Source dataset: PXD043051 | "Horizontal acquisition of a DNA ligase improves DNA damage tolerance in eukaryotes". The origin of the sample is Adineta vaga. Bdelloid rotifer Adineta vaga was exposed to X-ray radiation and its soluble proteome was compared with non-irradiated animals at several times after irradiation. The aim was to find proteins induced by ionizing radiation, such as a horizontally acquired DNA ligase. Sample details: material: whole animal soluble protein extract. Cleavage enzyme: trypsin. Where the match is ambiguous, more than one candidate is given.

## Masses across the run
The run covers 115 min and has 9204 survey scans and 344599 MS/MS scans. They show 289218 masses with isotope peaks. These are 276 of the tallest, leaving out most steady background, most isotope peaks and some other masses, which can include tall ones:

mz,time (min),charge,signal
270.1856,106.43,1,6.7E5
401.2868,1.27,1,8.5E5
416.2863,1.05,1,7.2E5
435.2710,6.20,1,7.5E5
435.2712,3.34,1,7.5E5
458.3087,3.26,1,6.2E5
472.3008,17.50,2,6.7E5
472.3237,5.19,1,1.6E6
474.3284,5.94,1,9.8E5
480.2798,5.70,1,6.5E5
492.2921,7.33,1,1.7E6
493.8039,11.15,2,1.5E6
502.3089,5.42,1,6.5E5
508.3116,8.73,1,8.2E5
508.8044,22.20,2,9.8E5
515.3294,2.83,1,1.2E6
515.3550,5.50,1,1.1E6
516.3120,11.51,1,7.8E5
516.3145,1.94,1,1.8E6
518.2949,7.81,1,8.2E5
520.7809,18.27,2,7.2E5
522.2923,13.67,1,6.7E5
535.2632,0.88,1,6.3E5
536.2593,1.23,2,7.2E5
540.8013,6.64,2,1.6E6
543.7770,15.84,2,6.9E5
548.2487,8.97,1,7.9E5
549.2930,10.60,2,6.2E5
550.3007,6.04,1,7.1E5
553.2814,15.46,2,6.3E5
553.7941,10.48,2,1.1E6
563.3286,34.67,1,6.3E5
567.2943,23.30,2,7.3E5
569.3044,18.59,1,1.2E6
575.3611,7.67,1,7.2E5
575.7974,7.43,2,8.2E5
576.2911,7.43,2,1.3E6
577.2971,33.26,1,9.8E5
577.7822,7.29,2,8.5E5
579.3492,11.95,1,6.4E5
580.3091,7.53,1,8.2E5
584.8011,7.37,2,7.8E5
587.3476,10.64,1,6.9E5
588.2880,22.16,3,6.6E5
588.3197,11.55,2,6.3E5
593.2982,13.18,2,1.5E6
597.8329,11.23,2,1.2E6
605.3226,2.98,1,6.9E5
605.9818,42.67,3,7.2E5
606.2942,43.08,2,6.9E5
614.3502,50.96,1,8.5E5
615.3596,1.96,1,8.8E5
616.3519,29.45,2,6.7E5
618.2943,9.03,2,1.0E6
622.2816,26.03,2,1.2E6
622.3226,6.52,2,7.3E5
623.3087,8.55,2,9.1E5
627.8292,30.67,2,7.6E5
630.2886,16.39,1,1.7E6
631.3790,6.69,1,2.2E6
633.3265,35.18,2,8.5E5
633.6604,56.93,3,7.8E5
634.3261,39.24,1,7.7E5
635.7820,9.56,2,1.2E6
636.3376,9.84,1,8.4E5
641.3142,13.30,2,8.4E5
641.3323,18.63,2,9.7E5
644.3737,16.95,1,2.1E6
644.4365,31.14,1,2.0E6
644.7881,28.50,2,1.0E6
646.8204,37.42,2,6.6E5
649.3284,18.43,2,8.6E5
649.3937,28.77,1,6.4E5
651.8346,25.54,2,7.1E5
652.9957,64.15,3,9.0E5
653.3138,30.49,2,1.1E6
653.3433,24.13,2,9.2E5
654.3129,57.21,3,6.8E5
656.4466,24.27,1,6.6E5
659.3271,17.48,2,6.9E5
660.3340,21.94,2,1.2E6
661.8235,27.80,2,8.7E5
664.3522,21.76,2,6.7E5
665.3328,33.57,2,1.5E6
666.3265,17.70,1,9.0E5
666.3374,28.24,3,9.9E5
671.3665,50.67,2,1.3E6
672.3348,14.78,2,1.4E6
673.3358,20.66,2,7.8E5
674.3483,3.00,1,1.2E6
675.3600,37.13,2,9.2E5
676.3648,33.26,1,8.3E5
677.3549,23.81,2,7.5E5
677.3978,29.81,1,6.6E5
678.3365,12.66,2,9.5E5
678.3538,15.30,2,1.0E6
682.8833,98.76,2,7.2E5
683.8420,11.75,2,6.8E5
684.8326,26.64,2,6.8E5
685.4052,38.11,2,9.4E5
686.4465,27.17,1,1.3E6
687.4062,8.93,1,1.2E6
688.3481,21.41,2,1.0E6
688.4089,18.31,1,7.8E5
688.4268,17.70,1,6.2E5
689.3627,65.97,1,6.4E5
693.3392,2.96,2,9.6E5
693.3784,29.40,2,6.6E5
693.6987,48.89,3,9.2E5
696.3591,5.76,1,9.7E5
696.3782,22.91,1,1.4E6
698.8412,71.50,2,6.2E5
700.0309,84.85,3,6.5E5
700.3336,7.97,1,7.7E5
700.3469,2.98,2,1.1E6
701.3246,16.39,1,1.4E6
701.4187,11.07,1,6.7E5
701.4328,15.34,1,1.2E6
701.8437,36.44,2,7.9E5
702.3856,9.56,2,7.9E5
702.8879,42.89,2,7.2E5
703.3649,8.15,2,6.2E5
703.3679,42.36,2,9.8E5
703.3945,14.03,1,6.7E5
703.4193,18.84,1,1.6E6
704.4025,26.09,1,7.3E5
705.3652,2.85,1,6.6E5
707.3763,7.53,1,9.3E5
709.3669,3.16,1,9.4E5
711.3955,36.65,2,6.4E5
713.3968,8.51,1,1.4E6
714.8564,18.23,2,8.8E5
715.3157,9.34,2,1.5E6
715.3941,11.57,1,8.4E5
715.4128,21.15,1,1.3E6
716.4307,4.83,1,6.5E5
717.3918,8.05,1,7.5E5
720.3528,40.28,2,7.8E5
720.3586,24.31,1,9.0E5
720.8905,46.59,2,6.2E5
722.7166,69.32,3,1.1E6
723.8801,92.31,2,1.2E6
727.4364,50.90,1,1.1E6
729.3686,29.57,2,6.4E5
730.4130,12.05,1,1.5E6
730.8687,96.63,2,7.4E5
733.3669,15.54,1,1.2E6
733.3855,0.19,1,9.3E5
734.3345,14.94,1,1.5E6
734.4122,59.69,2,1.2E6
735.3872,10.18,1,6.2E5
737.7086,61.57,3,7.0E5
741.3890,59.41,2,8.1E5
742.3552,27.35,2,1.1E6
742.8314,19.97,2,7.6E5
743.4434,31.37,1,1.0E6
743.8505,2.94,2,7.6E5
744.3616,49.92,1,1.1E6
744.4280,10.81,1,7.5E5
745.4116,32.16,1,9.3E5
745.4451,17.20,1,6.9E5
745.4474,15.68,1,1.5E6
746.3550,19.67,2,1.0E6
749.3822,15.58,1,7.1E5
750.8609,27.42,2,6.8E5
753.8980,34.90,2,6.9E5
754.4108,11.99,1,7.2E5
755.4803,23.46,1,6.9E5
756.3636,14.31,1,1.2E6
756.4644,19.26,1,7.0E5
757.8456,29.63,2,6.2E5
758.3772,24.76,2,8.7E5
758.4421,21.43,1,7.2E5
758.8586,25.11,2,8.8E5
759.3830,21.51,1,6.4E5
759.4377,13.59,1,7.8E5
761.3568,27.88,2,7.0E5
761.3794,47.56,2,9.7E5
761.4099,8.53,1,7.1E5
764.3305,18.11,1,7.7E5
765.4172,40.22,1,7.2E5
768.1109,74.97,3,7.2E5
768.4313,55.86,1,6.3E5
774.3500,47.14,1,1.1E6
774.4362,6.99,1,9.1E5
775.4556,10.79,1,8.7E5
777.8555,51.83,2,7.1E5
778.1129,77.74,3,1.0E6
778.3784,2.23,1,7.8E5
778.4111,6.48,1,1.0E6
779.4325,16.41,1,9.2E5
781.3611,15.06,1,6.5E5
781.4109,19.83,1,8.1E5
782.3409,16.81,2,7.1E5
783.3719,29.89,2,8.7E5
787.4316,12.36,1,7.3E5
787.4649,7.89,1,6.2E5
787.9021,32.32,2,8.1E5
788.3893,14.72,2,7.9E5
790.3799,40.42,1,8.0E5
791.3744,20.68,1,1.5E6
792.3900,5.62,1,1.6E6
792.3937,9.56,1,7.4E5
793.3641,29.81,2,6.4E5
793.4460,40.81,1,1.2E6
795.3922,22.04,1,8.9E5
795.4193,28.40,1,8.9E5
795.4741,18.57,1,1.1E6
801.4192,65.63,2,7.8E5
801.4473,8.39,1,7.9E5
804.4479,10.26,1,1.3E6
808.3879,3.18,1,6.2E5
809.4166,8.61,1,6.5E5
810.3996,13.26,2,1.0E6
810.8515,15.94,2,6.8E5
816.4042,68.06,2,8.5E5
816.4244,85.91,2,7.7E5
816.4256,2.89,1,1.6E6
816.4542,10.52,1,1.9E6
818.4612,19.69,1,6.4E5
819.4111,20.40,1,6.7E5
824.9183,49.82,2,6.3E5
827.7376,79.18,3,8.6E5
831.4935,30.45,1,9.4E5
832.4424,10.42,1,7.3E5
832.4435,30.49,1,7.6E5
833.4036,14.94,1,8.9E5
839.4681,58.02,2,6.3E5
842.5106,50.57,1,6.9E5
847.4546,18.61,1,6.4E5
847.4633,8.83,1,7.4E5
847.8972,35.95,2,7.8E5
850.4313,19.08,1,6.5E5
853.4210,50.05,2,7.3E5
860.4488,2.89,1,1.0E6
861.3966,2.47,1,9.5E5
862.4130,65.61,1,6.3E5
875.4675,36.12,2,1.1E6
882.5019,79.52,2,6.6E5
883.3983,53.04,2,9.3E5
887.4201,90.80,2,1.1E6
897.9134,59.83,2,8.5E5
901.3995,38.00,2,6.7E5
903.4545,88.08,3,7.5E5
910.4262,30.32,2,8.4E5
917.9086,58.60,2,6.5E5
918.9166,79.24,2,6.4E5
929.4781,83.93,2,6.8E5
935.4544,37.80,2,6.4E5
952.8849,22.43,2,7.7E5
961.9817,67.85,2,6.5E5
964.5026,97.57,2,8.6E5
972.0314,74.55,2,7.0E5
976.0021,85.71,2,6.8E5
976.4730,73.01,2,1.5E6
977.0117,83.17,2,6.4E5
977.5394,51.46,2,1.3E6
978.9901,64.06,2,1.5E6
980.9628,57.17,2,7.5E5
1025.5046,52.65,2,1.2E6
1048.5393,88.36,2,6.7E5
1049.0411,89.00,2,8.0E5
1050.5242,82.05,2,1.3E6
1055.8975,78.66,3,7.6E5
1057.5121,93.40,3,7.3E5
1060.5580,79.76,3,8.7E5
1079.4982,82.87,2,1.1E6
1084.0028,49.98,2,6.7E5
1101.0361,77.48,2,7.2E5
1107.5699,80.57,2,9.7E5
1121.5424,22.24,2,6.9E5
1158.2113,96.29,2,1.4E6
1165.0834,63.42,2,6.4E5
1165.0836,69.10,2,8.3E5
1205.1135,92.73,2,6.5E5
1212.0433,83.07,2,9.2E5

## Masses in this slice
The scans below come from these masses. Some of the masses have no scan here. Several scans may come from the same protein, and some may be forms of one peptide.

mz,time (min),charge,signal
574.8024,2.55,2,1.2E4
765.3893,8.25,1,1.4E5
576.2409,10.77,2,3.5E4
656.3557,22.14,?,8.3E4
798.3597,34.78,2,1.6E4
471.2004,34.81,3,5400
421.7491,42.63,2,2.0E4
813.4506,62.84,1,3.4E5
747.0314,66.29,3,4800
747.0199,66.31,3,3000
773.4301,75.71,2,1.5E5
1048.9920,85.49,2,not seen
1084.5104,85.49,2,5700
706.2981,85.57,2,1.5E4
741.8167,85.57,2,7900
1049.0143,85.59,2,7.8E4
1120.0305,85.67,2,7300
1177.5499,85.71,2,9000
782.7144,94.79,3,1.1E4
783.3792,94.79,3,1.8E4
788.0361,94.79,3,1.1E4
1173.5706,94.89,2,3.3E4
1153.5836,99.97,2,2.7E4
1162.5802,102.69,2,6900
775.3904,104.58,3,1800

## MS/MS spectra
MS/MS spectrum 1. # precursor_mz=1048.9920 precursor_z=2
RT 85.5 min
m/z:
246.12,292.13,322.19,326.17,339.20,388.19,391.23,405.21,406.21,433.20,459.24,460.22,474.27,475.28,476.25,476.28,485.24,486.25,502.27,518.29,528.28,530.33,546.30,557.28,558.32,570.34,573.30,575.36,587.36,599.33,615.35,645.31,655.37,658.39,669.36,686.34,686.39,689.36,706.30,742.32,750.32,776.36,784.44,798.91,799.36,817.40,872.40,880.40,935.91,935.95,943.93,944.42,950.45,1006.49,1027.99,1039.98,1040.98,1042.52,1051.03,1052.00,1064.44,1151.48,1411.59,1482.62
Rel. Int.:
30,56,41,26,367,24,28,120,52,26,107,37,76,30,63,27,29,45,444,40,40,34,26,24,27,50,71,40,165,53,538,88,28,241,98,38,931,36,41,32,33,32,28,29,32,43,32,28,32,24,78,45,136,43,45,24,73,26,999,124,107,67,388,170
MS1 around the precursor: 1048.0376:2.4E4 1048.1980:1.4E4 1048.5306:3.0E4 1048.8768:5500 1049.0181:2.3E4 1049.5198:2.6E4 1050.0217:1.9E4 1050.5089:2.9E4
Interpretation: PLQYLAPYSGC[+57.0215]AMGEHFR
Posterior probability: 99%
Source protein: ATP synthase subunit alpha, mitochondrial (BJG266_LOCUS9839, A0A813YTP9, Adineta steineri)
Explained peaks: [(292.13, "int. QY"), (322.19, "y2"), (339.20, "b3"), (405.21, "int. LQY"), (459.24, "y3"), (474.27, "a4"), (476.25, "int. QYLA"), (485.24, "b4-NH3"), (502.27, "b4"), (518.29, "int. LQYL"), (587.36, "a5"), (615.35, "b5"), (645.31, "y5"), (658.39, "a6"), (669.36, "b6-NH3"), (686.39, "b6"), (706.30, "y12 2+"), (776.36, "y6"), (943.93, "y16 2+"), (1039.98, "precursor-H2O 2+"), (1064.44, "y9"), (1151.48, "y10"), (1411.59, "y12"), (1482.62, "y13")]

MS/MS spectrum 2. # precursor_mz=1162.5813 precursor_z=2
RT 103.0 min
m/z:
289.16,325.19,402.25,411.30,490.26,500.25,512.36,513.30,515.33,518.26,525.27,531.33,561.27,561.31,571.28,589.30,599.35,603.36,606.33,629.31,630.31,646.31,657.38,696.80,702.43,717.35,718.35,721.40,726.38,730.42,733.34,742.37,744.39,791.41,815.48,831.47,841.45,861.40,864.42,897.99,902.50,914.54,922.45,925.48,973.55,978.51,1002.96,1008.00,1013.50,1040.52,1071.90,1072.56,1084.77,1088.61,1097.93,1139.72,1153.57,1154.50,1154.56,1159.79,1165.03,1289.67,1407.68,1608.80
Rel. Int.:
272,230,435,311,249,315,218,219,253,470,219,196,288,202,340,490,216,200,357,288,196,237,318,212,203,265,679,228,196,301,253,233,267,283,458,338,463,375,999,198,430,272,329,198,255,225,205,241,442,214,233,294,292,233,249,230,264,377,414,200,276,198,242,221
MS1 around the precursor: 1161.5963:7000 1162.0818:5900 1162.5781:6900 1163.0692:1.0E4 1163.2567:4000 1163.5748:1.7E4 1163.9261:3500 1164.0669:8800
Interpretation: EVAAFAQFGSDLDAATQSLLNR
Posterior probability: 99%
Source protein: ATP synthase subunit alpha, mitochondrial (BJG266_LOCUS9839, A0A813YTP9, Adineta steineri)
Explained peaks: [(289.16, "y2"), (402.25, "y3"), (490.26, "a5"), (500.25, "b5-H2O"), (515.33, "y4"), (518.26, "b5"), (561.31, "a6"), (571.28, "b6-H2O"), (589.30, "b6"), (717.35, "b7"), (730.42, "y6"), (831.47, "y7"), (864.42, "b8"), (902.50, "y8"), (973.55, "y9"), (1153.57, "precursor-H2O 2+")]

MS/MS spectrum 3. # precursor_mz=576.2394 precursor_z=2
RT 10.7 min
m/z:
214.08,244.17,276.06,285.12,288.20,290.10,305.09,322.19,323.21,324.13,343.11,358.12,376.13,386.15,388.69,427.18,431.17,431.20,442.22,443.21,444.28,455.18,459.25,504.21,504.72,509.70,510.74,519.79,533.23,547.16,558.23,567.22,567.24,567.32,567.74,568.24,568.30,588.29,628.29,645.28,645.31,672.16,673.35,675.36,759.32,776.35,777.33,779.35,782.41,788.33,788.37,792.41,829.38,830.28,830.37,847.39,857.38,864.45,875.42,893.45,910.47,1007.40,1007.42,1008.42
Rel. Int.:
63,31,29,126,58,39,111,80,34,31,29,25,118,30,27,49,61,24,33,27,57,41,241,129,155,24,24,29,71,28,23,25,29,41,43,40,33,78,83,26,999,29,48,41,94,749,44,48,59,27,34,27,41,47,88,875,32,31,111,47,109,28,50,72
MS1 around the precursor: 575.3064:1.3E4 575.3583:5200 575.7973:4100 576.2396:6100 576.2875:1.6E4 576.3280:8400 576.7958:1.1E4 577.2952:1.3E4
Relative to scan 1, this peptide measures about 945.51 Da lighter. Recurring here: that scan's y2, y3, y5 and y6.
Interpretation: SGC[+57.0215]AMGEHFR
Posterior probability: 99%
Source protein: ATP synthase subunit alpha, mitochondrial (BJG266_LOCUS9839, A0A813YTP9, Adineta steineri)
Explained peaks: [(305.09, "b3"), (322.19, "y2"), (324.13, "int. GEH"), (358.12, "b4-H2O"), (376.13, "b4"), (442.22, "y3-NH3"), (459.25, "y3"), (504.21, "y8 2+"), (504.72, "y8 2+ M+1"), (567.24, "precursor-H2O 2+"), (588.29, "y4"), (628.29, "y5-NH3"), (645.31, "y5"), (759.32, "y6-NH3"), (776.35, "y6"), (829.38, "y7-H2O"), (830.28, "b8"), (830.37, "y7-NH3"), (847.39, "y7"), (1007.42, "y8")]

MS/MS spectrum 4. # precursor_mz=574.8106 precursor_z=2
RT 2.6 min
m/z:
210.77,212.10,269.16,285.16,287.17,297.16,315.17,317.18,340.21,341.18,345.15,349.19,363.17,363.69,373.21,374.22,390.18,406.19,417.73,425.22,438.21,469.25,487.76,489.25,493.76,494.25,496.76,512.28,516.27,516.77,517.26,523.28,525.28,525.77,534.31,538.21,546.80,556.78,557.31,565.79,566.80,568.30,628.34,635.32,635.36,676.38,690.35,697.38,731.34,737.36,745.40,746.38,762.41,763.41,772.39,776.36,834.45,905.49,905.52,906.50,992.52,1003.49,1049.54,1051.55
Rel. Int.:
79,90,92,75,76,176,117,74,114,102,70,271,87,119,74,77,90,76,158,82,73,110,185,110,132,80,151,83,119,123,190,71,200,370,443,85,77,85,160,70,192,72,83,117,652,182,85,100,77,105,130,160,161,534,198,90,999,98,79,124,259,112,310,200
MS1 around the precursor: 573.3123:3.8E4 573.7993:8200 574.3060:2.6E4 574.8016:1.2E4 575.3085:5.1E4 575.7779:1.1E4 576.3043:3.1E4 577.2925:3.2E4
Interpretation: VGSAAQTK[+57.0215]AMK
Posterior probability: 90%
Source protein: ATP synthase subunit alpha, mitochondrial (BJG266_LOCUS9839, A0A813YTP9, Adineta steineri)
Explained peaks: [(297.16, "b4-H2O"), (315.17, "b4"), (349.19, "y3"), (373.21, "y6-H2O 2+"), (417.73, "y7 2+"), (487.76, "y9-H2O 2+"), (489.25, "int. TK[+57.0215]AM"), (496.76, "y9 2+"), (516.27, "y10-H2O 2+"), (516.77, "y10-H2O 2+ M+1"), (525.28, "y10 2+"), (534.31, "y4"), (635.36, "y5"), (745.40, "y6-H2O"), (746.38, "y6-NH3"), (763.41, "y6"), (834.45, "y7"), (905.49, "y8"), (992.52, "y9"), (1049.54, "y10")]

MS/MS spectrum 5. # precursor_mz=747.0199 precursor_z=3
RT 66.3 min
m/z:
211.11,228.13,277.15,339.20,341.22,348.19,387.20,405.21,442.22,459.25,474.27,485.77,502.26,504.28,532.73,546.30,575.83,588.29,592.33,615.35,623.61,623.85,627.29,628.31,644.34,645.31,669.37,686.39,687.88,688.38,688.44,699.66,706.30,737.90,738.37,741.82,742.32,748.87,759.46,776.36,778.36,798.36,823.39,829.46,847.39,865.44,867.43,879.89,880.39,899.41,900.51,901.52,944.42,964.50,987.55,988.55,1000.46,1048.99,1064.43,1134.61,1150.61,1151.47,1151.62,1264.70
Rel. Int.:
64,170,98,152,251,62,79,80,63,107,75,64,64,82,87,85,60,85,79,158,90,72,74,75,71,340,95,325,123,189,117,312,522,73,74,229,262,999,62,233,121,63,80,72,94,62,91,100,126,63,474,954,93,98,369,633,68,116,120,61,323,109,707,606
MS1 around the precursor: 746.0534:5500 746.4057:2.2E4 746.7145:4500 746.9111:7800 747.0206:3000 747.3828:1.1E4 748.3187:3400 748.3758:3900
Against scan 1, this peptide measures about 142.07 Da heavier. Shared peaks include scan 1's y3, y5, y6, y9, y10 and y12 2+. Shifted by that mass: that scan's b4 to 644.34 (b6 here).
Interpretation: AAPLQYLAPYSGC[+57.0215]AMGEHFR
Posterior probability: 99%
Source protein: ATP synthase subunit alpha, mitochondrial (BJG266_LOCUS9839, A0A813YTP9, Adineta steineri)
Explained peaks: [(339.20, "int. PLQ"), (348.19, "int. YLA"), (405.21, "int. LQY"), (442.22, "y3-NH3"), (459.25, "y3"), (502.26, "int. PLQY"), (532.73, "y9 2+"), (588.29, "y4"), (615.35, "int. PLQYL"), (627.29, "y5-H2O"), (644.34, "b6"), (645.31, "y5"), (686.39, "int. PLQYLA"), (699.66, "y18 3+"), (706.30, "y12 2+"), (741.82, "y13 2+"), (742.32, "y13 2+ M+1"), (776.36, "y6"), (798.36, "y14 2+"), (847.39, "y7"), (879.89, "y15 2+"), (880.39, "y15 2+ M+1"), (1000.46, "y17 2+"), (1048.99, "y18 2+"), (1064.43, "y9"), (1151.47, "y10")]

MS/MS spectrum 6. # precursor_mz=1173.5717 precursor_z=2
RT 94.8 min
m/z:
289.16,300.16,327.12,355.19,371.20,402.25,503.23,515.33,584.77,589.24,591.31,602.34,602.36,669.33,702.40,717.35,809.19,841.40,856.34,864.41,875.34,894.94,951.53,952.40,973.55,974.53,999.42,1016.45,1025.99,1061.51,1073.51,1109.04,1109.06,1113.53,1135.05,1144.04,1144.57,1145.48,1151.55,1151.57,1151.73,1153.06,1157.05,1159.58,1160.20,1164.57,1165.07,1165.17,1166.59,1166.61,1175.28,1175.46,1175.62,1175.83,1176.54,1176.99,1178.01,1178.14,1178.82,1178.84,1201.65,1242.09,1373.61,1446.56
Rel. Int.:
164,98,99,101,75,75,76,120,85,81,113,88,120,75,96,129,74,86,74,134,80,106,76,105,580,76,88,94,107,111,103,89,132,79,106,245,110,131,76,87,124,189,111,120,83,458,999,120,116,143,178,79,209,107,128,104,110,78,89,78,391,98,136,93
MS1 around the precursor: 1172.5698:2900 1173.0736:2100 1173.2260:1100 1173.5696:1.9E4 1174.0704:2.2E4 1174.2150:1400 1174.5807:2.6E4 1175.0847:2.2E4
Interpretation: EVAAFAQFGSDLDAATQSLLNR + a sodium ion in place of a proton (+21.982 Da) (site open)
Posterior probability: 40%
Source protein: ATP synthase subunit alpha, mitochondrial (BJG266_LOCUS9839, A0A813YTP9, Adineta steineri), if the peptide is right
Explained peaks: [(289.16, "y2"), (300.16, "b3"), (371.20, "b4"), (402.25, "y3"), (515.33, "y4"), (602.36, "y5"), (717.35, "b7"), (973.55, "y9"), (1109.06, "y21 2+"), (1145.48, "b11"), (1164.57, "precursor-H2O 2+"), (1165.07, "precursor-NH3 2+"), (1201.65, "y11"), (1373.61, "b13")]

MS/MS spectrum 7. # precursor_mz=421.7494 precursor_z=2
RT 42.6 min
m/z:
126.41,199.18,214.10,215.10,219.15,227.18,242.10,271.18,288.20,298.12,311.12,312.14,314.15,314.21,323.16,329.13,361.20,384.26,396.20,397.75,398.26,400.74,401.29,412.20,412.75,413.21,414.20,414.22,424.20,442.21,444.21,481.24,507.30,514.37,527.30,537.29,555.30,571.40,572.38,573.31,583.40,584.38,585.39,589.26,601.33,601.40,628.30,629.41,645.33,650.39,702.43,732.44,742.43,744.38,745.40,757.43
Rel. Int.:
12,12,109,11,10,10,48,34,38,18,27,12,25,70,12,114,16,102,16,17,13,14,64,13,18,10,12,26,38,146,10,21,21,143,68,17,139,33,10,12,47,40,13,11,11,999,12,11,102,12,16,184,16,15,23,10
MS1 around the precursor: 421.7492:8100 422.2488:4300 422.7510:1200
Interpretation: unassigned

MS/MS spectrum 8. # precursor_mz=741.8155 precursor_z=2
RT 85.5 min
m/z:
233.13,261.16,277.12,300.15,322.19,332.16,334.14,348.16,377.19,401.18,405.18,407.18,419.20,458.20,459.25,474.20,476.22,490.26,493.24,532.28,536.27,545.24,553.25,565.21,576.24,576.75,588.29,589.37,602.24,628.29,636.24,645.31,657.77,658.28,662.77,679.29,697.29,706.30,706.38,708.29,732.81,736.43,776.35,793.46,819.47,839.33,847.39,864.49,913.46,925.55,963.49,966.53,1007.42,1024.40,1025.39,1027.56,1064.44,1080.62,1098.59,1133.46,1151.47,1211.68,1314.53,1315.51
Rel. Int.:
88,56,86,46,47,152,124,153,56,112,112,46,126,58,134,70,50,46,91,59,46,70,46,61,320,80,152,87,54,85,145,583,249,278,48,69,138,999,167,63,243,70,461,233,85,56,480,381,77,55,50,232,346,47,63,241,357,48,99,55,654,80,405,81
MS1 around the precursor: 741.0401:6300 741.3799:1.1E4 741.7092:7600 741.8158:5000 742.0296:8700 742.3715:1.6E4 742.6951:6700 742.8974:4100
Against scan 3, the neutral mass is about 331.15 Da heavier. Shared peaks include scan 3's y2, y3, y4, y5, y6, y7 and y8. Moved by the same mass: scan 3's b3 to 636.24 (b6 here).
Interpretation: APYSGC[+57.0215]AMGEHFR
Posterior probability: 99%
Source protein: ATP synthase subunit alpha, mitochondrial (BJG266_LOCUS9839, A0A813YTP9, Adineta steineri)
Explained peaks: [(322.19, "y2"), (332.16, "b3"), (348.16, "int. PYS"), (401.18, "b4-H2O"), (405.18, "int. PYSG"), (419.20, "b4"), (458.20, "b5-H2O"), (459.25, "y3"), (476.22, "b5"), (565.21, "int. PYSGC[+57.0215]"), (576.24, "y10 2+"), (588.29, "y4"), (628.29, "y5-NH3"), (636.24, "b6"), (645.31, "y5"), (657.77, "y11 2+"), (658.28, "y11 2+ M+1"), (697.29, "y12-H2O 2+"), (706.30, "y12 2+"), (732.81, "precursor-H2O 2+"), (776.35, "y6"), (847.39, "y7"), (1007.42, "y8"), (1024.40, "b10"), (1064.44, "y9"), (1133.46, "y10-H2O"), (1151.47, "y10"), (1314.53, "y11")]

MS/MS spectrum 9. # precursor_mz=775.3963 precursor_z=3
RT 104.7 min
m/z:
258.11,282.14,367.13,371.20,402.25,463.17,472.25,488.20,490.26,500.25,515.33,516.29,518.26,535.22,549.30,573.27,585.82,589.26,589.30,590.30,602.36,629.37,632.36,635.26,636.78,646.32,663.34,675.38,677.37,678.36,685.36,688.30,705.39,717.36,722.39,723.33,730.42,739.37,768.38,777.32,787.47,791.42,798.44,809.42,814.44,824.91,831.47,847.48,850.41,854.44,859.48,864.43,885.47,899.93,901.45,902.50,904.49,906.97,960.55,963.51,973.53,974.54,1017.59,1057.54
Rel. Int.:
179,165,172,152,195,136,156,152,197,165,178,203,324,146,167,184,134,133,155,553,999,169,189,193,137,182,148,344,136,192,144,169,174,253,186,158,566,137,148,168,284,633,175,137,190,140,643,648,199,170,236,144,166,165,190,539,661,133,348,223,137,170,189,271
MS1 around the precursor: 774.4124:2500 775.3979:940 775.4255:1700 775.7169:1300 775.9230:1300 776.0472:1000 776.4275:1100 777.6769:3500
Same neutral mass as scan 2, at another charge, but 2 min later. The peaks in common include scan 2's b7, b8, y3, y4, y6, y7, y8 and y9.
Interpretation: EVAAFAQFGSDLDAATQSLLNR
Posterior probability: 99%
Source protein: ATP synthase subunit alpha, mitochondrial (BJG266_LOCUS9839, A0A813YTP9, Adineta steineri)
Explained peaks: [(258.11, "int. DAA"), (282.14, "b3-H2O"), (371.20, "b4"), (402.25, "y3"), (490.26, "a5"), (500.25, "b5-H2O"), (515.33, "y4"), (518.26, "b5"), (589.30, "b6"), (602.36, "y5"), (717.36, "b7"), (730.42, "y6"), (814.44, "y7-NH3"), (831.47, "y7"), (864.43, "b8"), (885.47, "y8-NH3"), (902.50, "y8"), (973.53, "y9")]

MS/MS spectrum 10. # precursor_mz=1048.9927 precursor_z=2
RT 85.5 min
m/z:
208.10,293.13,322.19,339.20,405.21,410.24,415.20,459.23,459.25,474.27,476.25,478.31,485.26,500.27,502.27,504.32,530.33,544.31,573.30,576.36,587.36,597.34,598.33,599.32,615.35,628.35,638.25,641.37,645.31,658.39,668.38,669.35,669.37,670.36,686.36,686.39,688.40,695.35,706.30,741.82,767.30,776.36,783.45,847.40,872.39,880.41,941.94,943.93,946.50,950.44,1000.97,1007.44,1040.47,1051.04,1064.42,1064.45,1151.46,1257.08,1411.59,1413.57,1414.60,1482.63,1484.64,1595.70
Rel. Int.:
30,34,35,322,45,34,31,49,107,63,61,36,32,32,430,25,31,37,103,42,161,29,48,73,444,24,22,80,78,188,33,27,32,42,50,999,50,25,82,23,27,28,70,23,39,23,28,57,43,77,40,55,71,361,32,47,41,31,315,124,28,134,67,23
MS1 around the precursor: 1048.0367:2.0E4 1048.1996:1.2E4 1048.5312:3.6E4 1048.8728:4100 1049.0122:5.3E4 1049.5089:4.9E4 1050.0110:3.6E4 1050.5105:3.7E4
Same precursor as scan 1 and at about the same time. The peaks in common include scan 1's y5, y6, y9, y10, y12, y12 2+, y13 and y16 2+.
Interpretation: PLQYLAPYSGC[+57.0215]AMGEHFR
Posterior probability: 99%
Source protein: ATP synthase subunit alpha, mitochondrial (BJG266_LOCUS9839, A0A813YTP9, Adineta steineri)
Explained peaks: [(322.19, "y2"), (339.20, "b3"), (405.21, "int. LQY"), (459.25, "y3"), (474.27, "a4"), (502.27, "b4"), (587.36, "a5"), (597.34, "b5-H2O"), (598.33, "b5-NH3"), (615.35, "b5"), (645.31, "y5"), (658.39, "a6"), (668.38, "b6-H2O"), (669.37, "b6-NH3"), (686.39, "b6"), (706.30, "y12 2+"), (741.82, "y13 2+"), (776.36, "y6"), (783.45, "b7"), (847.40, "y7"), (943.93, "y16 2+"), (946.50, "b8"), (1007.44, "y8"), (1040.47, "precursor-NH3 2+"), (1064.45, "y9"), (1151.46, "y10"), (1411.59, "y12"), (1482.63, "y13"), (1595.70, "y14")]

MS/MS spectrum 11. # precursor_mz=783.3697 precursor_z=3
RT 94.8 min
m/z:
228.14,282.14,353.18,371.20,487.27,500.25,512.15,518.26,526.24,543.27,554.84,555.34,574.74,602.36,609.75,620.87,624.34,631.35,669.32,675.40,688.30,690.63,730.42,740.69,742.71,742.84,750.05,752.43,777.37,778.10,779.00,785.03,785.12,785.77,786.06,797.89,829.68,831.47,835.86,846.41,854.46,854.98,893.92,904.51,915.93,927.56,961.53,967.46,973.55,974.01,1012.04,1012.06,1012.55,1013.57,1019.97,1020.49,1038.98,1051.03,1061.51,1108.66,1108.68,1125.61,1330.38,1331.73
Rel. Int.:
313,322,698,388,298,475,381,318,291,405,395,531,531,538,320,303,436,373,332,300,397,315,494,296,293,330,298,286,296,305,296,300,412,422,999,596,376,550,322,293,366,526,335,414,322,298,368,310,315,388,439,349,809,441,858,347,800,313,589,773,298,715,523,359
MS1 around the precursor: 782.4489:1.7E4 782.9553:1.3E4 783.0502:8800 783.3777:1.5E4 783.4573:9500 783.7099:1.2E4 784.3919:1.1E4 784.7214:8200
Interpretation: EVAAFAQFGSDLDAATQSLLNR with an aluminium ion in place of three protons (+23.958 Da) (unlocalised)
Posterior probability: 40%
Source protein: ATP synthase subunit alpha, mitochondrial (BJG266_LOCUS9839, A0A813YTP9, Adineta steineri), if the peptide is right
Explained peaks: [(282.14, "b3-H2O"), (353.18, "b4-H2O"), (487.27, "y9 2+"), (500.25, "b5-H2O"), (518.26, "b5"), (602.36, "y5"), (730.42, "y6"), (742.84, "y14 2+"), (777.37, "precursor-H2O 3+"), (831.47, "y7"), (846.41, "b8-H2O"), (915.93, "y17 2+"), (973.55, "y9")]

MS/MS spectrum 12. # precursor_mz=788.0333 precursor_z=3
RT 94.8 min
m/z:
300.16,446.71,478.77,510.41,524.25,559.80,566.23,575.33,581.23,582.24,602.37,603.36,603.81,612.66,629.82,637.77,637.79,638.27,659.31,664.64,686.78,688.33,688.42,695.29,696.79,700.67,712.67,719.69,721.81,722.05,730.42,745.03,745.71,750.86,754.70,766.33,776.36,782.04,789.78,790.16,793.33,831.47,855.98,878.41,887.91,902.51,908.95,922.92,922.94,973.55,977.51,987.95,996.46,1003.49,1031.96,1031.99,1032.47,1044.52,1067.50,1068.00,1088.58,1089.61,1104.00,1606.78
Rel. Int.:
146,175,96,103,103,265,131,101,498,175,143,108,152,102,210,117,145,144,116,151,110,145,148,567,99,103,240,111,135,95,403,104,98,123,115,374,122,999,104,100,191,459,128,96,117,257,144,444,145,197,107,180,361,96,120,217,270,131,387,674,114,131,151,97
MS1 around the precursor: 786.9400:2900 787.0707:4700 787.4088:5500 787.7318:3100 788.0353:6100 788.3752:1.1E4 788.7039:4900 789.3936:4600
Interpretation: EVAAFAQFGSDLDAATQSLLNR and a calcium ion in place of two protons (+37.947 Da), position not fixed by the fragments
Posterior probability: 40%
Source protein: ATP synthase subunit alpha, mitochondrial (BJG266_LOCUS9839, A0A813YTP9, Adineta steineri), if the peptide is right
Explained peaks: [(300.16, "b3"), (602.37, "y5"), (730.42, "y6"), (745.03, "y21 3+"), (782.04, "precursor-H2O 3+"), (831.47, "y7"), (878.41, "y16-H2O 2+"), (902.51, "y8"), (922.92, "y17 2+"), (973.55, "y9"), (987.95, "y18-NH3 2+"), (996.46, "y18 2+"), (1031.99, "y19 2+"), (1067.50, "y20 2+"), (1068.00, "y20 2+ M+1"), (1088.58, "y10")]

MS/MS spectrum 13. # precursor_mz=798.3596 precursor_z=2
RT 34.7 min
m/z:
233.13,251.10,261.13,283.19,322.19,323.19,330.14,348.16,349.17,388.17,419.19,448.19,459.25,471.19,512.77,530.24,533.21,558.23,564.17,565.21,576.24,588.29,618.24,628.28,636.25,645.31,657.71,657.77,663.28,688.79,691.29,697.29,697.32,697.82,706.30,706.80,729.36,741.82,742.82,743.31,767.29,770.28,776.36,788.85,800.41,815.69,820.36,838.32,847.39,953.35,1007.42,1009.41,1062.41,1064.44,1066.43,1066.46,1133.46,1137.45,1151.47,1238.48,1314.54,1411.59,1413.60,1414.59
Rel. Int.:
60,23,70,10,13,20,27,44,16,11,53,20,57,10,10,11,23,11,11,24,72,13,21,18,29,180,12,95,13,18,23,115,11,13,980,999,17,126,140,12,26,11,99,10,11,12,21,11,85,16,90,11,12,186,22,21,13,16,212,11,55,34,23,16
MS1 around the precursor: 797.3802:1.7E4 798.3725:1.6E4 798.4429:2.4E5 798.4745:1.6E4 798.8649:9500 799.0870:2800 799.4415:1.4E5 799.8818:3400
Compared with scan 8, the neutral mass is about 113.09 Da heavier. The peaks in common include that scan's y7, y8, y9, y10, y10 2+, y11, y11 2+ and y12 2+.
Interpretation: LAPYSGC[+57.0215]AMGEHFR
Posterior probability: 99%
Source protein: ATP synthase subunit alpha, mitochondrial (BJG266_LOCUS9839, A0A813YTP9, Adineta steineri)
Explained peaks: [(233.13, "int. PY-CO"), (251.10, "int. YS"), (261.13, "int. PY"), (322.19, "y2"), (330.14, "int. PYS-H2O"), (348.16, "int. PYS"), (419.19, "int. APYS"), (459.25, "y3"), (565.21, "int. PYSGC[+57.0215]"), (576.24, "y10 2+"), (588.29, "y4"), (628.28, "y5-NH3"), (645.31, "y5"), (657.77, "y11 2+"), (697.29, "y12-H2O 2+"), (706.30, "y12 2+"), (706.80, "y12 2+ M+1"), (741.82, "y13 2+"), (776.36, "y6"), (820.36, "b8"), (847.39, "y7"), (1007.42, "y8"), (1064.44, "y9"), (1133.46, "y10-H2O"), (1137.45, "b11"), (1151.47, "y10"), (1314.54, "y11"), (1411.59, "y12")]

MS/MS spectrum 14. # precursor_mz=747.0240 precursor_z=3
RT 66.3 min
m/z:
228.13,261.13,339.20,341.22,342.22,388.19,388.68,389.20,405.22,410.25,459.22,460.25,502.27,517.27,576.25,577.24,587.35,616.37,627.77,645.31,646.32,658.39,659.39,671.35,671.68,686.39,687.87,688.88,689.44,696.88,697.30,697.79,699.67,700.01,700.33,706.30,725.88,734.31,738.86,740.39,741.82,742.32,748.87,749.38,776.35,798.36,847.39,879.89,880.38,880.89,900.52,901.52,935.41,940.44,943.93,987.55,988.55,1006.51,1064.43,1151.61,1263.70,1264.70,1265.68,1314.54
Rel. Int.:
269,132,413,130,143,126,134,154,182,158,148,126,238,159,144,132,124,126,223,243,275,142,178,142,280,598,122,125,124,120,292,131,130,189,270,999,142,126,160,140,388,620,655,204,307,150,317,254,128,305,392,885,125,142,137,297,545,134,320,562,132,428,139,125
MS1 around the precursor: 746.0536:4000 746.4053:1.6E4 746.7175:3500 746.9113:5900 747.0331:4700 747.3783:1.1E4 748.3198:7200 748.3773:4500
The same precursor as scan 5 and at about the same time. The peaks in common include scan 5's y6, y7, y9, y12 2+, y13 2+, y14 2+, y15 2+ and y18 3+.
Interpretation: AAPLQYLAPYSGC[+57.0215]AMGEHFR
Posterior probability: 99%
Source protein: ATP synthase subunit alpha, mitochondrial (BJG266_LOCUS9839, A0A813YTP9, Adineta steineri)
Explained peaks: [(339.20, "int. PLQ"), (388.68, "y6 2+"), (405.22, "int. LQY"), (502.27, "int. PLQY"), (576.25, "y10 2+"), (645.31, "y5"), (686.39, "int. PLQYLA"), (697.30, "y12-H2O 2+"), (697.79, "y12-NH3 2+"), (699.67, "y18 3+"), (706.30, "y12 2+"), (740.39, "b7-NH3"), (741.82, "y13 2+"), (742.32, "y13 2+ M+1"), (776.35, "y6"), (798.36, "y14 2+"), (847.39, "y7"), (879.89, "y15 2+"), (935.41, "y16-NH3 2+"), (943.93, "y16 2+"), (1064.43, "y9"), (1314.54, "y11")]

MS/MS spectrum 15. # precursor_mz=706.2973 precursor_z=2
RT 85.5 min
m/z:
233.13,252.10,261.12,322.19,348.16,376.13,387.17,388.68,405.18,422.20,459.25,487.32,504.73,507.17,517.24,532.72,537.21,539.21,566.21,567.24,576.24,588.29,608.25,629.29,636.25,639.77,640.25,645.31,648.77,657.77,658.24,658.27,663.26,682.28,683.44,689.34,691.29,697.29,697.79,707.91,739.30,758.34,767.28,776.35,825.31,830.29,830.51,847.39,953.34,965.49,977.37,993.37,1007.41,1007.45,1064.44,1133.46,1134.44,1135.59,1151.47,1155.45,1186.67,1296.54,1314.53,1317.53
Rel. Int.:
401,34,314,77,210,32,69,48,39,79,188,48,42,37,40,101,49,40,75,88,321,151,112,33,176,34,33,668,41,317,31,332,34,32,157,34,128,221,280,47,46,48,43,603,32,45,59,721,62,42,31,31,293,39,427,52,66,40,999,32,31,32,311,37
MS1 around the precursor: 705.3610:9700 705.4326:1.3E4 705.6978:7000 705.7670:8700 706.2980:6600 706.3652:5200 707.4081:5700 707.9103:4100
Compared with scan 8, this peptide measures about 71.04 Da lighter. The two peak together, so the shorter may have broken off the longer in the ion source. Recurring here: scan 8's y6, y7, y8, y9, y10, y10 2+, y11 and y11 2+. Moved by the same mass: scan 8's b3 to 261.12 (b2 here), b4 to 348.16 (b3 here), b5 to 405.18 (b4 here), b10 to 953.34 (b9 here).
Interpretation: PYSGC[+57.0215]AMGEHFR
Posterior probability: 99%
Source protein: ATP synthase subunit alpha, mitochondrial (BJG266_LOCUS9839, A0A813YTP9, Adineta steineri)
Explained peaks: [(233.13, "a2"), (261.12, "b2"), (322.19, "y2"), (348.16, "b3"), (376.13, "int. SGC[+57.0215]A"), (387.17, "b4-H2O"), (388.68, "y6 2+"), (405.18, "b4"), (459.25, "y3"), (532.72, "y9 2+"), (567.24, "y10-H2O 2+"), (576.24, "y10 2+"), (588.29, "y4"), (608.25, "a6"), (636.25, "b6"), (645.31, "y5"), (648.77, "y11-H2O 2+"), (657.77, "y11 2+"), (658.27, "y11 2+ M+1"), (697.29, "precursor-H2O 2+"), (697.79, "precursor-NH3 2+"), (758.34, "y6-H2O"), (767.28, "b7"), (776.35, "y6"), (847.39, "y7"), (953.34, "b9"), (1007.41, "y8"), (1064.44, "y9"), (1133.46, "y10-H2O"), (1134.44, "y10-NH3"), (1151.47, "y10"), (1296.54, "y11-H2O"), (1314.53, "y11")]

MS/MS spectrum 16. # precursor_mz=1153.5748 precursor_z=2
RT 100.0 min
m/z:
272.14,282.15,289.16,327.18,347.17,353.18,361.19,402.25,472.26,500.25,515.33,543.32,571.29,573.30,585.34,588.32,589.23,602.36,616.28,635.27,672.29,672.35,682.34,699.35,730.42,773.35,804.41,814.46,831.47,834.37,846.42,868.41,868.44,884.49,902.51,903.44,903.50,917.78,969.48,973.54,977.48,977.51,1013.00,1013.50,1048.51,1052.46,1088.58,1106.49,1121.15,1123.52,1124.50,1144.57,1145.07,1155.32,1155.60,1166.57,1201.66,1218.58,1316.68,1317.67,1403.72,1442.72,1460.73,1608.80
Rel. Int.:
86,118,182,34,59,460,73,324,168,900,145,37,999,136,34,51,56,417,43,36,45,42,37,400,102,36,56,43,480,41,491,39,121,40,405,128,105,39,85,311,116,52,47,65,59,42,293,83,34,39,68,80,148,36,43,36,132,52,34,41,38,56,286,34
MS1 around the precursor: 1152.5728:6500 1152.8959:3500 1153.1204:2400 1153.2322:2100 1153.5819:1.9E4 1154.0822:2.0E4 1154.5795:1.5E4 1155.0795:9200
Relative to scan 2, this peptide measures about 18.01 Da lighter. Shared peaks include scan 2's y2, y3, y4, y6, y7, y8 and y9. Moved by the same mass: that scan's b5 to 500.25, b6 to 571.29, b7 to 699.35, b8 to 846.42.
Interpretation: [-18.0106]-EVAAFAQFGSDLDAATQSLLNR
Posterior probability: 75%
Source protein: ATP synthase subunit alpha, mitochondrial (BJG266_LOCUS9839, A0A813YTP9, Adineta steineri), if the peptide is right
Explained peaks: [(272.14, "y2-NH3"), (282.15, "b3"), (289.16, "y2"), (347.17, "int. FAQ"), (353.18, "b4"), (361.19, "int. AAFA"), (402.25, "y3"), (472.26, "a5"), (500.25, "b5"), (515.33, "y4"), (571.29, "b6"), (585.34, "y5-NH3"), (602.36, "y5"), (699.35, "b7"), (730.42, "y6"), (804.41, "y15 2+"), (831.47, "y7"), (846.42, "b8"), (868.44, "y16 2+"), (884.49, "y8-H2O"), (902.51, "y8"), (903.44, "b9"), (973.54, "y9"), (977.48, "y18 2+"), (1013.00, "y19 2+"), (1013.50, "y19 2+ M+1"), (1088.58, "y10"), (1144.57, "precursor-H2O 2+"), (1145.07, "precursor-NH3 2+"), (1201.66, "y11"), (1218.58, "b12"), (1316.68, "y12"), (1317.67, "y12 M+1"), (1403.72, "y13"), (1442.72, "y14-H2O"), (1460.73, "y14")]

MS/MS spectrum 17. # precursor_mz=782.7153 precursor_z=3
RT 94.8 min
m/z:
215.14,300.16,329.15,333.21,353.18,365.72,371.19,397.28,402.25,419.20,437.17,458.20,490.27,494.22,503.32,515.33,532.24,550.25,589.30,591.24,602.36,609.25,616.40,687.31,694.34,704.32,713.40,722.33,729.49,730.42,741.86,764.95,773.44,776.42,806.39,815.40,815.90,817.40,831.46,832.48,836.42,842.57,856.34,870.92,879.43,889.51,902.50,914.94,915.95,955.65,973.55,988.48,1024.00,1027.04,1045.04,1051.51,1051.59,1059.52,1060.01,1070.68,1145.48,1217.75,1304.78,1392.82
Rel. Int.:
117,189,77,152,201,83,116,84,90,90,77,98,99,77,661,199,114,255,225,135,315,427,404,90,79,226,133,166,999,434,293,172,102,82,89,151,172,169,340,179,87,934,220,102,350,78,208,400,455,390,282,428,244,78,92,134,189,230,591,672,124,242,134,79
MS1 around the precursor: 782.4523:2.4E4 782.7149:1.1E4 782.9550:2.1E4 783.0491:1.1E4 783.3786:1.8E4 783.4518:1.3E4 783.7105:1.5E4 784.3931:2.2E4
Against scan 9, this peptide measures about 21.96 Da heavier. The peaks in common include scan 9's b6, y3, y4, y5, y6, y7, y8 and y9.
Interpretation: EVAAFAQFGSDLDAATQSLLNR plus a sodium ion in place of a proton (+21.982 Da), site not determined
Posterior probability: 90%
Source protein: ATP synthase subunit alpha, mitochondrial (BJG266_LOCUS9839, A0A813YTP9, Adineta steineri)
Explained peaks: [(300.16, "b3"), (353.18, "b4-H2O"), (365.72, "y6 2+"), (371.19, "b4"), (402.25, "y3"), (437.17, "int. D[+21.9819]LDA"), (515.33, "y4"), (589.30, "b6"), (602.36, "y5"), (713.40, "y6-NH3"), (730.42, "y6"), (741.86, "y14 2+"), (806.39, "y15-H2O 2+"), (815.40, "y15 2+"), (815.90, "y15 2+ M+1"), (831.46, "y7"), (870.92, "y16-NH3 2+"), (879.43, "y16 2+"), (902.50, "y8"), (914.94, "y17 2+"), (973.55, "y9"), (988.48, "y18 2+"), (1024.00, "y19 2+"), (1059.52, "y20 2+"), (1145.48, "b11")]

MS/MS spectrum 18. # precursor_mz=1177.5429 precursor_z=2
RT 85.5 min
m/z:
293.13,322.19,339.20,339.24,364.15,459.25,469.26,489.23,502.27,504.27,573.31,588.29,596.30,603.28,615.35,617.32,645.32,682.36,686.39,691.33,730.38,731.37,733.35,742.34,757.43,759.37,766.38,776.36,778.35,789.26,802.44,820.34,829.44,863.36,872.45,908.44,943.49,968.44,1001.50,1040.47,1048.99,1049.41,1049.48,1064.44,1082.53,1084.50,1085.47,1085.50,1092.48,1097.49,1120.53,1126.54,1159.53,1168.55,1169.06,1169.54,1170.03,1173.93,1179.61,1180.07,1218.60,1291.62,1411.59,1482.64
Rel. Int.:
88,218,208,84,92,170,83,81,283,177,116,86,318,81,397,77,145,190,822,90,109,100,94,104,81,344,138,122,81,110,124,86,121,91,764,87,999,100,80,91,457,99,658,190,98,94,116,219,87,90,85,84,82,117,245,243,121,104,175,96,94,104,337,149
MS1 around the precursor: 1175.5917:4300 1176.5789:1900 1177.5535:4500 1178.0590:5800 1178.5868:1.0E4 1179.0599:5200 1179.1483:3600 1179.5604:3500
Relative to scan 14, the neutral mass is about 115.02 Da heavier. Shared peaks include scan 14's y5, y6 and y9.
Interpretation: DAAPLQYLAPYSGC[+57.0215]AMGEHFR
Posterior probability: 99%
Source protein: ATP synthase subunit alpha, mitochondrial (BJG266_LOCUS9839, A0A813YTP9, Adineta steineri)
Explained peaks: [(322.19, "y2"), (339.20, "int. PLQ"), (459.25, "y3"), (502.27, "int. PLQY"), (588.29, "y4"), (596.30, "b6"), (615.35, "int. PLQYL"), (645.32, "y5"), (686.39, "int. PLQYLA"), (731.37, "a7"), (742.34, "b7-NH3"), (759.37, "b7"), (776.36, "y6"), (872.45, "b8"), (943.49, "b9"), (1040.47, "y18-NH3 2+"), (1048.99, "y18 2+"), (1064.44, "y9"), (1084.50, "y19 2+"), (1168.55, "precursor-H2O 2+"), (1169.06, "precursor-H2O 2+ M+1"), (1411.59, "y12"), (1482.64, "y13")]

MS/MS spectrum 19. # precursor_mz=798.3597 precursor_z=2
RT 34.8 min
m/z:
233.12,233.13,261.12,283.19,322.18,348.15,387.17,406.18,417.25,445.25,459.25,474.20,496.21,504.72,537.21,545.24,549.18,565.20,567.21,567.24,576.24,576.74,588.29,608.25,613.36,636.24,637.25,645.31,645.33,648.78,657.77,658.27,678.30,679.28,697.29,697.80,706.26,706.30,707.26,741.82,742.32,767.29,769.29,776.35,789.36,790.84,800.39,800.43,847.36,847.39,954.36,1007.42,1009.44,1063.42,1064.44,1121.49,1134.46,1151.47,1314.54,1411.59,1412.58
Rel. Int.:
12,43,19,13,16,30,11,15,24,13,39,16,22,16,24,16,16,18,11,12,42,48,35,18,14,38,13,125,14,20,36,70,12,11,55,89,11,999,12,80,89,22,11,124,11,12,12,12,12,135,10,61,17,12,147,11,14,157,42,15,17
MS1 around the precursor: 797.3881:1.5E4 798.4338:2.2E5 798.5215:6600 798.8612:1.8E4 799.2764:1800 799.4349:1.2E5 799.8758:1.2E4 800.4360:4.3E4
Same precursor as scan 13 and at about the same time. Shared peaks include that scan's y9, y10, y10 2+, y11, y11 2+, y12, y12 2+ and y13 2+.
Interpretation: LAPYSGC[+57.0215]AMGEHFR
Posterior probability: 99%
Source protein: ATP synthase subunit alpha, mitochondrial (BJG266_LOCUS9839, A0A813YTP9, Adineta steineri)
Explained peaks: [(233.13, "int. PY-CO"), (261.12, "int. PY"), (322.18, "y2"), (348.15, "int. PYS"), (417.25, "a4"), (445.25, "b4"), (459.25, "y3"), (567.24, "y10-H2O 2+"), (576.24, "y10 2+"), (576.74, "y10 2+ M+1"), (588.29, "y4"), (636.24, "int. PYSGC[+57.0215]A"), (645.31, "y5"), (657.77, "y11 2+"), (697.29, "y12-H2O 2+"), (697.80, "y12-H2O 2+ M+1"), (706.30, "y12 2+"), (741.82, "y13 2+"), (742.32, "y13 2+ M+1"), (776.35, "y6"), (789.36, "precursor-H2O 2+"), (847.39, "y7"), (1007.42, "y8"), (1064.44, "y9"), (1134.46, "y10-NH3"), (1151.47, "y10"), (1314.54, "y11"), (1411.59, "y12"), (1412.58, "y12 M+1")]

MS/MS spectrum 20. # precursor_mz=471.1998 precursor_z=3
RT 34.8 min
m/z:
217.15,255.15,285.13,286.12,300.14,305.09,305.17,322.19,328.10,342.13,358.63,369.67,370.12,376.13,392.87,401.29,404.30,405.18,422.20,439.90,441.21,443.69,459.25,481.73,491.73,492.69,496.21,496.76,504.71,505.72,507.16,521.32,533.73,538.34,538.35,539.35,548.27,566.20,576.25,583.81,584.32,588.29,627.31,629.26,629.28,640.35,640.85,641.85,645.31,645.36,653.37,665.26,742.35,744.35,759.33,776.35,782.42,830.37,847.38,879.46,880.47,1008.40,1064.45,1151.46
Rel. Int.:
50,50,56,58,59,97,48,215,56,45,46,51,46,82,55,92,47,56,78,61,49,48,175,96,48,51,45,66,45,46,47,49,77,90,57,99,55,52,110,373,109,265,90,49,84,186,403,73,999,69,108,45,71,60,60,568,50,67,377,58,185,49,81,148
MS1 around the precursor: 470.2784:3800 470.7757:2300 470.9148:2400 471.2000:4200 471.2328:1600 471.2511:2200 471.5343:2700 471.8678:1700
Same neutral mass as scan 15, at another charge, but 51 min earlier. Recurring here: that scan's y3, y4, y5, y6, y7, y9, y10 and y10 2+.
Interpretation: PYSGC[+57.0215]AMGEHFR
Posterior probability: 99%
Source protein: ATP synthase subunit alpha, mitochondrial (BJG266_LOCUS9839, A0A813YTP9, Adineta steineri)
Explained peaks: [(285.13, "int. HF"), (322.19, "y2"), (405.18, "b4"), (459.25, "y3"), (576.25, "y10 2+"), (588.29, "y4"), (627.31, "y5-H2O"), (645.31, "y5"), (759.33, "y6-NH3"), (776.35, "y6"), (830.37, "y7-NH3"), (847.38, "y7"), (1064.45, "y9"), (1151.46, "y10")]

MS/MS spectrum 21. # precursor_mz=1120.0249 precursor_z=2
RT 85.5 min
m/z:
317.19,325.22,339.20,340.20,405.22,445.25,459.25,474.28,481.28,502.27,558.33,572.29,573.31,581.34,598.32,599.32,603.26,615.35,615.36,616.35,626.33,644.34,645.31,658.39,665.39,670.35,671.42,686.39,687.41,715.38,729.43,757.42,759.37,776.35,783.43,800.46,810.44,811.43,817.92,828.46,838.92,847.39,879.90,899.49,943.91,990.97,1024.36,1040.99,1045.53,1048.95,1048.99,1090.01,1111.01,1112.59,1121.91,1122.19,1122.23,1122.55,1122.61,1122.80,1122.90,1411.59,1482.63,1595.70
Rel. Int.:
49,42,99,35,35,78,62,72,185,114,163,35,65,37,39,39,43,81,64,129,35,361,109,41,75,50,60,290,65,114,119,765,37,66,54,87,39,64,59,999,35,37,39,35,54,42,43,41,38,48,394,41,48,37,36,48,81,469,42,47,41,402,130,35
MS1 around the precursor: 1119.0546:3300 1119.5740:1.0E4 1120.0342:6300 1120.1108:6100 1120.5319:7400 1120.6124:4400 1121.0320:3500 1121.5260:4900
Same neutral mass as scan 5, at another charge, but 19 min later. The peaks in common include that scan's b6, y3, y5, y6, y7, y15 2+ and y18 2+.
Interpretation: AAPLQYLAPYSGC[+57.0215]AMGEHFR
Posterior probability: 99%
Source protein: ATP synthase subunit alpha, mitochondrial (BJG266_LOCUS9839, A0A813YTP9, Adineta steineri)
Explained peaks: [(339.20, "int. PLQ"), (405.22, "int. LQY"), (459.25, "y3"), (481.28, "b5"), (615.35, "int. PLQYL"), (616.35, "a6"), (626.33, "b6-H2O"), (644.34, "b6"), (645.31, "y5"), (686.39, "int. PLQYLA"), (729.43, "a7"), (757.42, "b7"), (776.35, "y6"), (810.44, "b8-H2O"), (811.43, "b8-NH3"), (828.46, "b8"), (847.39, "y7"), (879.90, "y15 2+"), (943.91, "y16 2+"), (1048.99, "y18 2+"), (1111.01, "precursor-H2O 2+"), (1411.59, "y12"), (1482.63, "y13"), (1595.70, "y14")]

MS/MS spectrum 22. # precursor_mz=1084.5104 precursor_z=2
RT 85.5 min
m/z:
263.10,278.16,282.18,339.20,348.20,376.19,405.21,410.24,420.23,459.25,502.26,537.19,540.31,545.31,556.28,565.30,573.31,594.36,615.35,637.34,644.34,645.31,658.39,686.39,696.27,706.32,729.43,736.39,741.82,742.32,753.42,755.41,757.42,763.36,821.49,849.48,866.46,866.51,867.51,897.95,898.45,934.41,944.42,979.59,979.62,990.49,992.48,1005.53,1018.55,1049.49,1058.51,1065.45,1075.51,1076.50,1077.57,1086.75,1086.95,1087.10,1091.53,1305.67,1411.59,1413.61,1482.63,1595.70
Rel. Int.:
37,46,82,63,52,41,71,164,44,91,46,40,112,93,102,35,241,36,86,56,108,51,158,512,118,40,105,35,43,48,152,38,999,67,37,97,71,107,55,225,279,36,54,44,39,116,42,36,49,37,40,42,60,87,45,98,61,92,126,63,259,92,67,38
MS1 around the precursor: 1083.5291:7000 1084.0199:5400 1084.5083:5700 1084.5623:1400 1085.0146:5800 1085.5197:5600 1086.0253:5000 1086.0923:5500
Against scan 21, this peptide measures about 71.03 Da lighter. Shared peaks include that scan's y3, y5, y12, y13 and y14. Shifted by that mass: that scan's b5 to 410.24 (b4 here), b6 to 573.31 (b5 here), b7 to 686.39 (b6 here), b8 to 757.42 (b7 here).
Interpretation: APLQYLAPYSGC[+57.0215]AMGEHFR
Posterior probability: 90%
Source protein: ATP synthase subunit alpha, mitochondrial (BJG266_LOCUS9839, A0A813YTP9, Adineta steineri)
Explained peaks: [(282.18, "b3"), (339.20, "int. PLQ"), (405.21, "int. LQY"), (410.24, "b4"), (459.25, "y3"), (502.26, "int. PLQY"), (545.31, "a5"), (556.28, "b5-NH3"), (573.31, "b5"), (615.35, "int. PLQYL"), (645.31, "y5"), (658.39, "a6"), (686.39, "b6"), (729.43, "a7"), (741.82, "y13 2+"), (757.42, "b7"), (1075.51, "precursor-H2O 2+"), (1411.59, "y12"), (1482.63, "y13"), (1595.70, "y14")]

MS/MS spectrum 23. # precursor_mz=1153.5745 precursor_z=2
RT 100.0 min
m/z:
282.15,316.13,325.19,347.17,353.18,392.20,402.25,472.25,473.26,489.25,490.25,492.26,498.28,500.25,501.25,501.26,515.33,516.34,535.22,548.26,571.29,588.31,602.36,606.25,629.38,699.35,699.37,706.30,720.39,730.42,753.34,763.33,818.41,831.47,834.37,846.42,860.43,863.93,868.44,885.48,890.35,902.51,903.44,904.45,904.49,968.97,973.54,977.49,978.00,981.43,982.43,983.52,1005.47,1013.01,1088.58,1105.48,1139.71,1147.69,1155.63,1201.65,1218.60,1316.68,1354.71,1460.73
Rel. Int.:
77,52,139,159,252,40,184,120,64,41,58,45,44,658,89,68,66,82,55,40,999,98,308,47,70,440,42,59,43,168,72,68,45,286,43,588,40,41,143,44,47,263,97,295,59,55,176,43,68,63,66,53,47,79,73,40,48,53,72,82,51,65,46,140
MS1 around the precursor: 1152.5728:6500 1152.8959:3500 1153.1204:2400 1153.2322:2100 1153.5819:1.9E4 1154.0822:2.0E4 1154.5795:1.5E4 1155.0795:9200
Compared with scan 2, the neutral mass is about 18.01 Da lighter. The peaks in common include scan 2's y3, y4, y6, y7, y8 and y9. Shifted by that mass: scan 2's b5 to 500.25, b6 to 571.29, b7 to 699.35, b8 to 846.42.
Interpretation: [-18.0106]-EVAAFAQFGSDLDAATQSLLNR
Posterior probability: 75%
Source protein: ATP synthase subunit alpha, mitochondrial (BJG266_LOCUS9839, A0A813YTP9, Adineta steineri), if the peptide is right
Explained peaks: [(282.15, "b3"), (325.19, "a4"), (347.17, "int. FAQ"), (353.18, "b4"), (402.25, "y3"), (472.25, "a5"), (500.25, "b5"), (515.33, "y4"), (571.29, "b6"), (602.36, "y5"), (699.35, "b7"), (730.42, "y6"), (831.47, "y7"), (846.42, "b8"), (868.44, "y16 2+"), (885.48, "y8-NH3"), (902.51, "y8"), (903.44, "b9"), (968.97, "y18-NH3 2+"), (973.54, "y9"), (977.49, "y18 2+"), (978.00, "y18 2+ M+1"), (1013.01, "y19 2+"), (1088.58, "y10"), (1105.48, "b11"), (1201.65, "y11"), (1316.68, "y12"), (1460.73, "y14")]

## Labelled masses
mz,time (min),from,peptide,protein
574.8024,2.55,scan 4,VGSAAQTK[+57.0215]AMK,"ATP synthase subunit alpha, mitochondrial (A0A813YTP9)"
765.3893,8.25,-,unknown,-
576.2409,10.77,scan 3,SGC[+57.0215]AMGEHFR,"ATP synthase subunit alpha, mitochondrial (A0A813YTP9)"
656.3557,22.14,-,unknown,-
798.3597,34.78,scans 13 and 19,LAPYSGC[+57.0215]AMGEHFR,"ATP synthase subunit alpha, mitochondrial (A0A813YTP9)"
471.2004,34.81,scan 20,PYSGC[+57.0215]AMGEHFR,"ATP synthase subunit alpha, mitochondrial (A0A813YTP9)"
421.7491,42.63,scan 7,unknown,-
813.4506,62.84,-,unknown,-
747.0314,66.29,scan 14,AAPLQYLAPYSGC[+57.0215]AMGEHFR,"ATP synthase subunit alpha, mitochondrial (A0A813YTP9)"
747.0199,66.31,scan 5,AAPLQYLAPYSGC[+57.0215]AMGEHFR,"ATP synthase subunit alpha, mitochondrial (A0A813YTP9)"
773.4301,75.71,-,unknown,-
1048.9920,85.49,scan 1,PLQYLAPYSGC[+57.0215]AMGEHFR,"ATP synthase subunit alpha, mitochondrial (A0A813YTP9)"
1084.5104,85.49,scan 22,APLQYLAPYSGC[+57.0215]AMGEHFR,"ATP synthase subunit alpha, mitochondrial (A0A813YTP9)"
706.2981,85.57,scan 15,PYSGC[+57.0215]AMGEHFR,"ATP synthase subunit alpha, mitochondrial (A0A813YTP9)"
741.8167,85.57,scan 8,APYSGC[+57.0215]AMGEHFR,"ATP synthase subunit alpha, mitochondrial (A0A813YTP9)"
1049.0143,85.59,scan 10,PLQYLAPYSGC[+57.0215]AMGEHFR,"ATP synthase subunit alpha, mitochondrial (A0A813YTP9)"
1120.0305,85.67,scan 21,AAPLQYLAPYSGC[+57.0215]AMGEHFR,"ATP synthase subunit alpha, mitochondrial (A0A813YTP9)"
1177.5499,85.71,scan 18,DAAPLQYLAPYSGC[+57.0215]AMGEHFR,"ATP synthase subunit alpha, mitochondrial (A0A813YTP9)"
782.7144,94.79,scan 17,EVAAFAQFGSDLDAATQSLLNR with a sodium ion in place of a proton (+21.982 Da) (unlocalised),"ATP synthase subunit alpha, mitochondrial (A0A813YTP9)"
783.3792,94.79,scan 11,EVAAFAQFGSDLDAATQSLLNR with an aluminium ion in place of three protons (+23.958 Da) (unlocalised) (only a guess),"ATP synthase subunit alpha, mitochondrial (A0A813YTP9), if the peptide is right"
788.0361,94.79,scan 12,EVAAFAQFGSDLDAATQSLLNR + a calcium ion in place of two protons (+37.947 Da) (site open) (only a guess),"ATP synthase subunit alpha, mitochondrial (A0A813YTP9), if the peptide is right"
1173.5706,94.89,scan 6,"EVAAFAQFGSDLDAATQSLLNR, carrying a sodium ion in place of a proton (+21.982 Da) at an undetermined site (only a guess)","ATP synthase subunit alpha, mitochondrial (A0A813YTP9), if the peptide is right"
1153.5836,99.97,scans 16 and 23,[-18.0106]-EVAAFAQFGSDLDAATQSLLNR (uncertain),"ATP synthase subunit alpha, mitochondrial (A0A813YTP9), if the peptide is right"
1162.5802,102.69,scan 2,EVAAFAQFGSDLDAATQSLLNR,"ATP synthase subunit alpha, mitochondrial (A0A813YTP9)"
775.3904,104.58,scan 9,EVAAFAQFGSDLDAATQSLLNR,"ATP synthase subunit alpha, mitochondrial (A0A813YTP9)"

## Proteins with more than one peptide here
- Scans 1, 2, 3, 4, 5, 8, 9, 10, 13, 14, 15, 17, 18, 19, 20, 21 and 22: 10 peptides of ATP synthase subunit alpha, mitochondrial (BJG266_LOCUS9839, A0A813YTP9, Adineta steineri). These scans cover residues 820-840, 956-966 and 981-1002 of its 1092 residues. Scans 6, 11, 12, 16 and 23 may belong here too.